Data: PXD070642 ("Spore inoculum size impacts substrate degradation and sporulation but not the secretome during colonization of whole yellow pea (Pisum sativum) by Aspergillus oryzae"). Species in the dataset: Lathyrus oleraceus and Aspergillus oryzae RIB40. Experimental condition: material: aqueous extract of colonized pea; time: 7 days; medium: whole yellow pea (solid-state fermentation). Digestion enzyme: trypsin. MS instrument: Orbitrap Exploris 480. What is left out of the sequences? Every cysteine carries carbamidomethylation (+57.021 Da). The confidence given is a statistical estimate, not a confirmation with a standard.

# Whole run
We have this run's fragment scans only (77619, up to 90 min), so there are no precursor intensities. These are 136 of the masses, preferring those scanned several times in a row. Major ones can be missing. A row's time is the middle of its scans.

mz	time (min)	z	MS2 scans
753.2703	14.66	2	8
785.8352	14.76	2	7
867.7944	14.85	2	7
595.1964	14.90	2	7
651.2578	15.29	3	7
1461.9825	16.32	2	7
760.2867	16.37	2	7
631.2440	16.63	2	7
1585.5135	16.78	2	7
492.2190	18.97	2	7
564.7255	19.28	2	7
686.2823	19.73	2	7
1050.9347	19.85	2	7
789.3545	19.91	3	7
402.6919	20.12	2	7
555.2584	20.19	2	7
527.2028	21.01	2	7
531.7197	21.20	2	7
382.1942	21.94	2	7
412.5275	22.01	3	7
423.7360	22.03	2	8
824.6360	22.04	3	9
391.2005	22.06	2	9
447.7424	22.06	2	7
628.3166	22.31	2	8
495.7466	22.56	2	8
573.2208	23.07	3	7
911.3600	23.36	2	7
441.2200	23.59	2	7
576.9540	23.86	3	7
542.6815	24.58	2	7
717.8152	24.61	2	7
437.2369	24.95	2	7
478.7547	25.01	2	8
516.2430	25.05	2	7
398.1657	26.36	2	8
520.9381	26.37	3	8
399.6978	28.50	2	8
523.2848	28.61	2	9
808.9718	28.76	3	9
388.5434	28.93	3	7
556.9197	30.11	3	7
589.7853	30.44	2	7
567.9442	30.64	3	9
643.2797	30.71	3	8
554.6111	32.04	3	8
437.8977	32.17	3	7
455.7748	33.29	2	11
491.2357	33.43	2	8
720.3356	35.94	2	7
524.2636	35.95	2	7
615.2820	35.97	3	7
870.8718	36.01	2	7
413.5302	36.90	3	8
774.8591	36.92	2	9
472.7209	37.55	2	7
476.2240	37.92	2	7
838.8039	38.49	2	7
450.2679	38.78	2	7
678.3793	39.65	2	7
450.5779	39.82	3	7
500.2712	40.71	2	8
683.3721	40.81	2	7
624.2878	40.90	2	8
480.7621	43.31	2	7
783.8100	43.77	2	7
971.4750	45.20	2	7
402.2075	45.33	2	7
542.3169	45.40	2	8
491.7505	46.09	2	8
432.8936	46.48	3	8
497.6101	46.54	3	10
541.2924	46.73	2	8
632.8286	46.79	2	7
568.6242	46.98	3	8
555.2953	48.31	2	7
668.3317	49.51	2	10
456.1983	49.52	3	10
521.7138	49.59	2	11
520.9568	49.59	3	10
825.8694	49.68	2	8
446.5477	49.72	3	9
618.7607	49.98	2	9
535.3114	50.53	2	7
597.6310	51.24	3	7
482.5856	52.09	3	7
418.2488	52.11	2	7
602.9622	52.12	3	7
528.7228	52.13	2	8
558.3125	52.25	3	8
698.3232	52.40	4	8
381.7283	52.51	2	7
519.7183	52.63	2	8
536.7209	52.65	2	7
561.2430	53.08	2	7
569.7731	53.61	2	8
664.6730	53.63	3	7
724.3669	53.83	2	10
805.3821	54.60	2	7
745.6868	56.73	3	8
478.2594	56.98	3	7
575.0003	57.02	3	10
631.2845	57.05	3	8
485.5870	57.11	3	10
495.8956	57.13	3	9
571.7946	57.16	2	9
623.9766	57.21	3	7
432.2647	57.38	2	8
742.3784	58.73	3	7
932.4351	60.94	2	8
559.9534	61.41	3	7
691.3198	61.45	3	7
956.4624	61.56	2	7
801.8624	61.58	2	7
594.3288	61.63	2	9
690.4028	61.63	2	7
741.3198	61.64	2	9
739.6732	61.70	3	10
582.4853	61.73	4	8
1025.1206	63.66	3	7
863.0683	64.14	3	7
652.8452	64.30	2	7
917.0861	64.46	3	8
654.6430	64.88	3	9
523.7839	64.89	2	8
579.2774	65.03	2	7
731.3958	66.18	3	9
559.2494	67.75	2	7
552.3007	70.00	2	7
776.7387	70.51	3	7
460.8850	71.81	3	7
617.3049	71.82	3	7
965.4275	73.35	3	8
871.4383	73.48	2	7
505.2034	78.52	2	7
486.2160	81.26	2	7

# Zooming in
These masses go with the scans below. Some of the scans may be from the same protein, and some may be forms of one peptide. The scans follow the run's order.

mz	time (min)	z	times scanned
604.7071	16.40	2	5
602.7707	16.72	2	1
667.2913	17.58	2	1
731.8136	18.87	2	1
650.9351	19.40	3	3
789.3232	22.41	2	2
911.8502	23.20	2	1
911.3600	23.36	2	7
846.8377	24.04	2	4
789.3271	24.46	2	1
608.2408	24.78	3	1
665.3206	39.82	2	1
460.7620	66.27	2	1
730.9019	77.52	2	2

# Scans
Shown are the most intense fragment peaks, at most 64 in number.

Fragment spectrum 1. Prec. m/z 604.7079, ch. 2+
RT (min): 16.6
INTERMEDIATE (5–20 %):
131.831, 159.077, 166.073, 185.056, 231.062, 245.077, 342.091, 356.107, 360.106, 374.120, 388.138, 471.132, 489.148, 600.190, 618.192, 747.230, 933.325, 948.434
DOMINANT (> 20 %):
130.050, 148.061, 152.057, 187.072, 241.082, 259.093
Rank 1: EDDEEEEQGE
Estimated probability: 99%
Protein: Vicilin (P13918, Pisum sativum)
Marked peaks: 148.061 is y1; 130.050 is y1-H2O; 241.082 is int(EE-H2O); 259.093 is int(EE); 187.072 is y2-H2O; 618.192 is b5; 489.148 is b4; 471.132 is b4-H2O; 231.062 is int(DD); 747.230 is b6; 245.077 is b2; 360.106 is b3; 342.091 is b3-H2O; 374.120 is int(DEE); 388.138 is int(EEE)

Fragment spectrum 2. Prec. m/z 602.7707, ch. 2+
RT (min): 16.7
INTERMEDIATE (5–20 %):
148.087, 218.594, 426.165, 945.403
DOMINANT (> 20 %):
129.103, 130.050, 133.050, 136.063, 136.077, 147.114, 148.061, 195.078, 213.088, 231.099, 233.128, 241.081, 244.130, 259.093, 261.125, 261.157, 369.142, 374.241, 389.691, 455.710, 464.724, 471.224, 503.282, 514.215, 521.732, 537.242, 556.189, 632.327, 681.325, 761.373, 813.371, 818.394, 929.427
Rank 1: EEQGEEEINK
Estimated probability: 99%
Protein: Vicilin (P13918, Pisum sativum)
Marked peaks: 818.394 is y7; 261.157 is y2; 241.081 is b2-H2O; 129.103 is y1-H2O; 231.099 is a2; 632.327 is y5; 259.093 is b2; 929.427 is y8-NH3; 369.142 is b3-H2O; 464.724 is y8-H2O++; 244.130 is y2-NH3; 147.114 is y1; 556.189 is b5-NH3; 761.373 is y6; 374.241 is y3; 503.282 is y4; 426.165 is b4-H2O

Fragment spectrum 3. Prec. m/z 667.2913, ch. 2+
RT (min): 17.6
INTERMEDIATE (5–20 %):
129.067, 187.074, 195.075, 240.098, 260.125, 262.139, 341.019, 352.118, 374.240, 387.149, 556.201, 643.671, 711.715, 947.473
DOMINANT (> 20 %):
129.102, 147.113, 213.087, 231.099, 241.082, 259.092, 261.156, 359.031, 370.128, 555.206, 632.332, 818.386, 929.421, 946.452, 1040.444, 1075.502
Relative to scan 2, this peptide measures about 129.04 Da heavier. The peaks in common include scan 2's b2, y1, y2, y3, y5 and y7.
Rank 1: EEEQGEEEINK
Estimated probability: 99%
Protein: Vicilin (P13918, Pisum sativum)
Marked peaks: 818.386 is y7; 241.082 is b2-H2O; 261.156 is y2; 231.099 is a2; 929.421 is y8-NH3; 632.332 is y5; 555.206 is b5-H2O; 370.128 is b3-H2O; 259.092 is b2; 129.102 is y1-H2O; 147.113 is y1; 946.452 is y8; 1075.502 is y9; 374.240 is y3; 187.074 is int(GE); 387.149 is int(EEQ)

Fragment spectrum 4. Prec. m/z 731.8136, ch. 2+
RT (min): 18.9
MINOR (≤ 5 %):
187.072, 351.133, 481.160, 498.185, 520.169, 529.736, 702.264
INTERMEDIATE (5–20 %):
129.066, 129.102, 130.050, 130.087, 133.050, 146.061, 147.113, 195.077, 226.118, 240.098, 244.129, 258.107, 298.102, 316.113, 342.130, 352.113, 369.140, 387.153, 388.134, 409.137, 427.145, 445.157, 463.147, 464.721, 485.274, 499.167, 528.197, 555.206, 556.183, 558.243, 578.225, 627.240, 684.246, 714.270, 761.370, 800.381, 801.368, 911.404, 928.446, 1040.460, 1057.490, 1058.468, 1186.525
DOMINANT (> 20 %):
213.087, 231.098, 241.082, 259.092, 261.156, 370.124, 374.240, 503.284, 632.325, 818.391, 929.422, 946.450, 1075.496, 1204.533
Compared with scan 3, this peptide measures about 129.04 Da heavier. Shared peaks include scan 3's b2, y1, y2, y3, y5, y7, y8 and y9.
Rank 1: EEEEQGEEEINK
Estimated probability: 99%
Protein: Vicilin (P13918, Pisum sativum)
Marked peaks: 818.391 is y7; 241.082 is b2-H2O; 259.092 is b2; 261.156 is y2; 231.098 is a2; 929.422 is y8-NH3; 370.124 is b3-H2O; 1075.496 is y9; 632.325 is y5; 946.450 is y8; 1204.533 is y10; 503.284 is y4; 374.240 is y3; 129.102 is y1-H2O; 147.113 is y1; 388.134 is b3; 499.167 is b4-H2O; 369.140 is int(EEQ-H2O); 761.370 is y6; 258.107 is int(EQ); 244.129 is y2-NH3; 684.246 is b6-H2O; 240.098 is int(EQ-H2O); 298.102 is int(GEE-H2O); 1057.490 is y9-H2O; 928.446 is y8-H2O; 445.157 is int(GEEE); 130.087 is y1-NH3; 1058.468 is y9-NH3; 485.274 is y4-H2O; 387.153 is int(EEQ); 801.368 is y7-NH3; 800.381 is y7-H2O; 464.721 is y8-H2O++; 316.113 is int(GEE); 1186.525 is y10-H2O; 529.736 is y9-NH3++; 702.264 is b6; 187.072 is int(GE)

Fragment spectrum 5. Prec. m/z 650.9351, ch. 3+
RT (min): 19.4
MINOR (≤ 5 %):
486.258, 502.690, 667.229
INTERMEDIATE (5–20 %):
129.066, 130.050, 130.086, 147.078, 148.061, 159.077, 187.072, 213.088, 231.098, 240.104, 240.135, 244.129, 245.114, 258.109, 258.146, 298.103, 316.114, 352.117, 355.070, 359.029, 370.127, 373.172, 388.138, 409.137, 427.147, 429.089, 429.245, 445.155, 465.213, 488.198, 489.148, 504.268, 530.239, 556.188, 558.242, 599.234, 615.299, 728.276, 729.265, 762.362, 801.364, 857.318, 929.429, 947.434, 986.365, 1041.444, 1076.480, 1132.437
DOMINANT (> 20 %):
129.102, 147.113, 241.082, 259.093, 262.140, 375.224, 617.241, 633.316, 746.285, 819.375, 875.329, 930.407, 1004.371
Rank 1: KEDDEEEEQGEEEIN(deam)K
Estimated probability: 99%
Protein: Vicilin (P13918, Pisum sativum)
Marked peaks: 262.140 is y2; 819.375 is y7; 875.329 is b7; 746.285 is b6; 1004.371 is b8; 633.316 is y5; 617.241 is b5; 241.082 is int(EE-H2O); 129.102 is y1-H2O; 930.407 is y8-NH3; 375.224 is y3; 259.093 is int(EE); 147.113 is y1; 504.268 is y4; 488.198 is b4; 187.072 is int(GE); 445.155 is int(GEEE); 240.135 is b2-H2O; 947.434 is y8; 762.362 is y6; 465.213 is y8-H2O++; 244.129 is y2-H2O; 130.086 is y1-NH3; 728.276 is b6-H2O; 298.103 is int(GEE-H2O); 857.318 is b7-H2O; 986.365 is b8-H2O; 258.146 is b2; 373.172 is b3; 599.234 is b5-H2O; 159.077 is int(GE-CO); 615.299 is y5-H2O; 370.127 is int(EEE-H2O); 489.148 is int(EDDE); 245.114 is y2-NH3; 801.364 is y7-H2O; 729.265 is b6-NH3; 258.109 is int(EQ); 388.138 is int(EEE); 1132.437 is b9; 1076.480 is y9; 231.098 is int(EE-CO); 316.114 is int(GEE); 929.429 is y8-H2O; 502.690 is b8++; 486.258 is y4-H2O

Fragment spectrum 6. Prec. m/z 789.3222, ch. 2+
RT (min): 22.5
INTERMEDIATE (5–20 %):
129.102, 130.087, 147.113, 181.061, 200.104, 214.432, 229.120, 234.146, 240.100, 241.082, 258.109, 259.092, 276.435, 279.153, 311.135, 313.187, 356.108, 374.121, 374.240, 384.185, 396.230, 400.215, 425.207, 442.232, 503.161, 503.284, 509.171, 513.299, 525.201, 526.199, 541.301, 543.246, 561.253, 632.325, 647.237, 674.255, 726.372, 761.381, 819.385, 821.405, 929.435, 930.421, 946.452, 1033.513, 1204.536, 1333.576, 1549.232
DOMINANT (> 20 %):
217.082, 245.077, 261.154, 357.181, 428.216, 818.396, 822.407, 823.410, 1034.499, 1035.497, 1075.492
Against scan 4, the neutral mass is about 115.02 Da heavier. Recurring here: that scan's y2, y3, y4, y5, y7, y8, y9 and y10. Shifted by that mass: scan 4's b3 to 503.161 (b4 here).
Rank 1: DEEEEQGEEEINK
Estimated probability: 99%
Protein: Vicilin (P13918, Pisum sativum)
Marked peaks: 245.077 is b2; 818.396 is y7; 217.082 is a2; 1075.492 is y9; 261.154 is y2; 374.121 is b3; 946.452 is y8; 129.102 is y1-H2O; 1204.536 is y10; 147.113 is y1; 374.240 is y3; 632.325 is y5; 503.161 is b4; 503.284 is y4; 1333.576 is y11; 130.087 is y1-NH3; 356.108 is b3-H2O

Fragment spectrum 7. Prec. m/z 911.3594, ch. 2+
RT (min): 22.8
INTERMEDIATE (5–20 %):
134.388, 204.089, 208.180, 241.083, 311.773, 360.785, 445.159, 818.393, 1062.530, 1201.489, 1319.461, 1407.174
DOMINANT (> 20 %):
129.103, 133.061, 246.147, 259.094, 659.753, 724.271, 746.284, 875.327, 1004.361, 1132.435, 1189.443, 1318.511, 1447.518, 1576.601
Compared with scan 5, the neutral mass is about 129.08 Da lighter. Recurring here: that scan's b6, b7, b8 and b9. Moved by the same mass: scan 5's y2 to 133.061 (y1 here), y3 to 246.147 (y2 here).
Rank 1: KEDDEEEEQGEEEIN
Estimated probability: 99%
Protein: Vicilin (P13918, Pisum sativum)
Marked peaks: 1576.601 is b13; 259.094 is int(EE); 1132.435 is b9; 1004.361 is b8; 133.061 is y1; 1318.511 is b11; 659.753 is b11++; 875.327 is b7; 246.147 is y2; 724.271 is b12++; 1447.518 is b12; 746.284 is b6; 1189.443 is b10; 241.083 is int(EE-H2O); 445.159 is int(GEEE)

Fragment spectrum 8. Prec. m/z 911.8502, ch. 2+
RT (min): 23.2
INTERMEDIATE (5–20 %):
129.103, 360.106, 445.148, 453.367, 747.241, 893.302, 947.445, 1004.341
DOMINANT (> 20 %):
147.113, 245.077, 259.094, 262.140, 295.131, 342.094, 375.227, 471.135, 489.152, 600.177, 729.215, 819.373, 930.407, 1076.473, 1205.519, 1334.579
Against scan 5, the neutral mass is about 128.10 Da lighter. The peaks in common include scan 5's y1, y2, y3, y7, y8 and y9. Moved by the same mass: scan 5's b3 to 245.077 (b2 here), b4 to 360.106 (b3 here), b5 to 489.152 (b4 here), b7 to 747.241 (b6 here), b9 to 1004.341 (b8 here).
Rank 1: EDDEEEEQGEEEIN(deam)K
Estimated probability: 99%
Protein: Vicilin (P13918, Pisum sativum)
Marked peaks: 262.140 is y2; 819.373 is y7; 342.094 is b3-H2O; 1205.519 is y10; 1076.473 is y9; 259.094 is int(EE); 147.113 is y1; 471.135 is b4-H2O; 930.407 is y8-NH3; 375.227 is y3; 245.077 is b2; 600.177 is b5-H2O; 1334.579 is y11; 729.215 is b6-H2O; 489.152 is b4; 1004.341 is b8; 360.106 is b3; 947.445 is y8; 747.241 is b6; 129.103 is y1-H2O

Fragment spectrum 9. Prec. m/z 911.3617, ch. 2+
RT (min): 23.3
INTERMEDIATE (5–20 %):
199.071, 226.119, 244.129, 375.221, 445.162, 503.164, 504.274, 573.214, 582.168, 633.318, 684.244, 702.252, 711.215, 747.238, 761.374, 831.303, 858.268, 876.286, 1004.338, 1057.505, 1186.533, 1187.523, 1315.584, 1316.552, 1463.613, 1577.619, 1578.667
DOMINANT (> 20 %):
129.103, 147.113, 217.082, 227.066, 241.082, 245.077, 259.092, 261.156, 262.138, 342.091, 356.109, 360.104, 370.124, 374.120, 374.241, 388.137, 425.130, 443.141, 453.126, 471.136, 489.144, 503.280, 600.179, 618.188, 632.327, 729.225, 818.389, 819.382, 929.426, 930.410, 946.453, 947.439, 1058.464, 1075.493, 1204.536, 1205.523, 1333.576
Against scan 8, the neutral mass is about 0.98 Da lighter. Shared peaks include that scan's b2, b3, b4, b6, b8 and y1. Shifted by that mass: that scan's y2 to 261.156, y3 to 374.241, y7 to 818.389, y8 to 946.453, y9 to 1075.493.
Rank 1: EDDEEEEQGEEEINK
Estimated probability: 99%
Protein: Vicilin (P13918, Pisum sativum)
Marked peaks: 818.389 is y7; 261.156 is y2; 1333.576 is y11; 1075.493 is y9; 1204.536 is y10; 471.136 is b4-H2O; 245.077 is b2; 259.092 is int(EE); 946.453 is y8; 600.179 is b5-H2O; 929.426 is y8-NH3; 217.082 is a2; 374.241 is y3; 147.113 is y1; 241.082 is int(EE-H2O); 342.091 is b3-H2O; 632.327 is y5; 374.120 is int(DEE); 129.103 is y1-H2O; 503.280 is y4; 489.144 is b4; 227.066 is b2-H2O; 729.225 is b6-H2O; 370.124 is int(EEE-H2O); 360.104 is b3; 388.137 is int(EEE); 356.109 is int(DEE-H2O); 618.188 is b5; 1058.464 is y9-NH3; 244.129 is y2-NH3; 747.238 is b6; 1316.552 is y11-NH3; 1004.338 is b8; 761.374 is y6; 876.286 is b7; 503.164 is int(DEEE); 1186.533 is y10-H2O; 858.268 is b7-H2O

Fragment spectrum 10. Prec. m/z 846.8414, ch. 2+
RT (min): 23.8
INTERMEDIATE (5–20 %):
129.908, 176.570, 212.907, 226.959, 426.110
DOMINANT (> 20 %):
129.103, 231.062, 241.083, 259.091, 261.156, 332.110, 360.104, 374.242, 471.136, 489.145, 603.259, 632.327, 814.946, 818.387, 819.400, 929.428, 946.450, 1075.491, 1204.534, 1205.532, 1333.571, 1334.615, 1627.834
Against scan 6, the neutral mass is about 115.04 Da heavier. The peaks in common include that scan's y2, y3, y5, y7, y8, y9, y10 and y11.
Rank 1: DDEEEEQGEEEINK
Estimated probability: 99%
Protein: Vicilin (P13918, Pisum sativum)
Marked peaks: 818.387 is y7; 261.156 is y2; 1075.491 is y9; 946.450 is y8; 231.062 is b2; 374.242 is y3; 360.104 is b3; 1333.571 is y11; 1205.532 is y10 M+1; 929.428 is y8-NH3; 1204.534 is y10; 632.327 is y5; 332.110 is a3; 129.103 is y1-H2O; 489.145 is b4; 241.083 is int(EE-H2O); 259.091 is int(EE); 471.136 is b4-H2O

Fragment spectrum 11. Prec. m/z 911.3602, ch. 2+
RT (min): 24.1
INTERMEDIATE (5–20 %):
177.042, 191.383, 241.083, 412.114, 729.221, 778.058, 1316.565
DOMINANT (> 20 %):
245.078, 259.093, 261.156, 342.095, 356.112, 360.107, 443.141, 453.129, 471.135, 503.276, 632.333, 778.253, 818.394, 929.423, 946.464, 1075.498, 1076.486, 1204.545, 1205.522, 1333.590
Same precursor as scan 9. The peaks in common include scan 9's y2, y4, y5, y7, y8, y9, y10 and y11.
Rank 1: EDDEEEEQGEEEINK
Estimated probability: 99%
Protein: Vicilin (P13918, Pisum sativum)
Marked peaks: 818.394 is y7; 1075.498 is y9; 1204.545 is y10; 261.156 is y2; 342.095 is b3-H2O; 1333.590 is y11; 245.078 is b2; 632.333 is y5; 471.135 is b4-H2O; 929.423 is y8-NH3; 946.464 is y8; 259.093 is int(EE); 503.276 is y4; 360.107 is b3; 241.083 is int(EE-H2O); 1316.565 is y11-NH3; 729.221 is b6-H2O

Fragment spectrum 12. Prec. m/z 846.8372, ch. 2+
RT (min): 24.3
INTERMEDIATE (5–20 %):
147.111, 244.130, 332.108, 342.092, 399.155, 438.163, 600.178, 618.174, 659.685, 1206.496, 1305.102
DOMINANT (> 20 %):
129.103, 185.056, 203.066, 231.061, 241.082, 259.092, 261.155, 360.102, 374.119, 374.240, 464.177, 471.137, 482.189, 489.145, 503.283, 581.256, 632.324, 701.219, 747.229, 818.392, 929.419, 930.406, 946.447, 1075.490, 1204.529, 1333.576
Same precursor as scan 10 and at about the same time. The peaks in common include scan 10's y2, y3, y5, y7, y8, y9, y10 and y11.
Rank 1: DDEEEEQGEEEINK
Estimated probability: 99%
Protein: Vicilin (P13918, Pisum sativum)
Marked peaks: 818.392 is y7; 261.155 is y2; 231.061 is b2; 360.102 is b3; 1204.529 is y10; 1075.490 is y9; 259.092 is int(EE); 241.082 is int(EE-H2O); 929.419 is y8-NH3; 489.145 is b4; 946.447 is y8; 632.324 is y5; 374.240 is y3; 203.066 is a2; 471.137 is b4-H2O; 1333.576 is y11; 747.229 is b6; 374.119 is int(DEE); 503.283 is y4; 129.103 is y1-H2O; 332.108 is a3; 342.092 is b3-H2O; 600.178 is b5-H2O; 244.130 is y2-NH3; 147.111 is y1

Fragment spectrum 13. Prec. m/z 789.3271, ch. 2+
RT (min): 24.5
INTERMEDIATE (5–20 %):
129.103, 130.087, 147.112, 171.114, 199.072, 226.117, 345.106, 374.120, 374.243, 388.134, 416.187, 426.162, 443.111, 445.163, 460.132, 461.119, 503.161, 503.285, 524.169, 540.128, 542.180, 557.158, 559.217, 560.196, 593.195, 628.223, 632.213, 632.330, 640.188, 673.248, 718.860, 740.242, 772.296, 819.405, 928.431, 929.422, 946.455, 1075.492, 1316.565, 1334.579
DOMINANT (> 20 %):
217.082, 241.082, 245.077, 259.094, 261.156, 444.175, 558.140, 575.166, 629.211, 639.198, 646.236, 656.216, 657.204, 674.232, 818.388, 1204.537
Same precursor as scan 6, but 2 min later. The peaks in common include scan 6's y2, y3, y4, y5, y7, y8, y9 and y10.
Rank 1: DEEEEQGEEEINK
Estimated probability: 99%
Protein: Vicilin (P13918, Pisum sativum)
Marked peaks: 245.077 is b2; 818.388 is y7; 217.082 is a2; 261.156 is y2; 444.175 is int(EEQG); 1204.537 is y10; 374.120 is b3; 1075.492 is y9; 946.455 is y8; 632.330 is y5; 503.285 is y4; 632.213 is b5; 129.103 is y1-H2O; 503.161 is b4; 388.134 is int(EEE); 374.243 is y3; 929.422 is y8-NH3; 147.112 is y1; 130.087 is y1-NH3; 928.431 is y8-H2O; 1316.565 is y11-NH3

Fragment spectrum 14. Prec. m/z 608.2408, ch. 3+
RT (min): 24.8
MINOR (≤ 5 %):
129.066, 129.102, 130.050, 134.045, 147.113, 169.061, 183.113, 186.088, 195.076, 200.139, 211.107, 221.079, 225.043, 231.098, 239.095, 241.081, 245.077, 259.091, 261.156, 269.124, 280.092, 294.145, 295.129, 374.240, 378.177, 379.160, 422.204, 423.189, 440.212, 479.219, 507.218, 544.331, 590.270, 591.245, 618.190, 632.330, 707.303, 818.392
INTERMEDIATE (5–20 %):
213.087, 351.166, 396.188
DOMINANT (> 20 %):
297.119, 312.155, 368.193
Rank 1: EDDEEEEQGEEEINK with an M+1 precursor
Estimated probability: 85%
Protein: Vicilin (P13918, Pisum sativum)
Marked peaks: 818.392 is y7; 632.330 is y5; 261.156 is y2; 129.102 is y1-H2O; 147.113 is y1; 618.190 is b5; 245.077 is b2; 374.240 is y3

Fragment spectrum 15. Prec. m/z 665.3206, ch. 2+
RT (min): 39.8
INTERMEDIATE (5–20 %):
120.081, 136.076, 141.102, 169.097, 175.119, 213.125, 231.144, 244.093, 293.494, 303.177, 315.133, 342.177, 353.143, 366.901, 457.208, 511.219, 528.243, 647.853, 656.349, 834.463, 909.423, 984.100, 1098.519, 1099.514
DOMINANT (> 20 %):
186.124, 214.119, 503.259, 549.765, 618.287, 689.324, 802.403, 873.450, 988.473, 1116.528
Rank 1: NVQDAIADAEQR
Estimated probability: 99%
Protein: Keratin, type II cytoskeletal 2 epidermal (KRT2, P35908, Homo sapiens) (or a close relative), a common contaminant
Marked peaks: 186.124 is a2; 689.324 is y6; 988.473 is y9; 802.403 is y7; 1116.528 is y10; 873.450 is y8; 214.119 is b2; 503.259 is y4; 618.287 is y5; 549.765 is y10-H2O++; 244.093 is int(QD); 528.243 is b5; 1099.514 is y10-NH3; 342.177 is b3; 315.133 is int(QDA); 303.177 is y2; 1098.519 is y10-H2O; 175.119 is y1; 457.208 is b4; 511.219 is b5-NH3

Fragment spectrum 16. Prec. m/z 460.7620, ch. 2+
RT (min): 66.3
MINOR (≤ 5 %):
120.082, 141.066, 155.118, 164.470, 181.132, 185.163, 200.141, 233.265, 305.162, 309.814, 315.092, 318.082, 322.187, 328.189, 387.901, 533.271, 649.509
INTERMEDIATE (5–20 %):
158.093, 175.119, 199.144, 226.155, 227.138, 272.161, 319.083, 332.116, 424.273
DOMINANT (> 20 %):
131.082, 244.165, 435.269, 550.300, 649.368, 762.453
Rank 1: TGITYIPR
Estimated probability: 70%
Other possibilities: VASLDIFR (5%)
Protein: DNA, SC011 (AO090011000441, Q2U0H2), if the peptide is right
Marked peaks, assuming the first: 649.368 is b6; 244.165 is a3; 131.082 is a2; 762.453 is y6; 158.093 is y1-NH3; 272.161 is b3; 175.119 is y1; 141.066 is b2-H2O

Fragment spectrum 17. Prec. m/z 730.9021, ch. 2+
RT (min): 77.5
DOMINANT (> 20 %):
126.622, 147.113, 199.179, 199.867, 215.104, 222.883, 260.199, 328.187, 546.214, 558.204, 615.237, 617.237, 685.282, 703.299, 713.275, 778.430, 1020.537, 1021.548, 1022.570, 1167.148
Rank 1: VDLLNQEIEFLK
Estimated probability: 95%
Protein: Keratin, type II cytoskeletal 2 epidermal (KRT2, P35908, Homo sapiens) (or a close relative), a common contaminant
Marked peaks: 328.187 is b3; 1021.548 is y8 M+1; 1020.537 is y8; 215.104 is b2; 778.430 is y6; 147.113 is y1; 260.199 is y2

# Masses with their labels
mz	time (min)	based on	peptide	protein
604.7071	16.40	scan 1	EDDEEEEQGE	Vicilin (P13918)
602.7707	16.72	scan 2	EEQGEEEINK	Vicilin (P13918)
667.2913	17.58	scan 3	EEEQGEEEINK	Vicilin (P13918)
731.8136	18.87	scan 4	EEEEQGEEEINK	Vicilin (P13918)
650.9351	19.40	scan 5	KEDDEEEEQGEEEIN(deam)K	Vicilin (P13918)
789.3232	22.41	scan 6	DEEEEQGEEEINK	Vicilin (P13918)
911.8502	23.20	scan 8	EDDEEEEQGEEEIN(deam)K	Vicilin (P13918)
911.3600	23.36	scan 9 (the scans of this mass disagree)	EDDEEEEQGEEEINK	Vicilin (P13918)
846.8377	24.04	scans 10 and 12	DDEEEEQGEEEINK	Vicilin (P13918)
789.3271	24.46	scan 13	DEEEEQGEEEINK	Vicilin (P13918)
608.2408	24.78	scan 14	EDDEEEEQGEEEINK with an M+1 precursor	Vicilin (P13918)
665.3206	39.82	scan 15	NVQDAIADAEQR	KRT2 of Homo sapiens (or a close relative), a contaminant
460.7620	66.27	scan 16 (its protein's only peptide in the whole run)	TGITYIPR (uncertain)	DNA, SC011 (Q2U0H2), if the peptide is right (rests on one peptide)
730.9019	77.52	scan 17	VDLLNQEIEFLK	KRT2 of Homo sapiens (or a close relative), a contaminant

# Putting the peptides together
- Scans 1, 2, 3, 4, 5, 6, 7, 8, 9, 10, 11, 12, 13 and 14: 9 peptides of Vicilin (P13918, Pisum sativum). These scans cover residues 335-350 of its 459 residues.
- Scans 15 and 17: 2 peptides of Keratin, type II cytoskeletal 2 epidermal (KRT2, P35908, Homo sapiens), a common contaminant. These scans cover residues 303-314 and 419-430 of its 639 residues.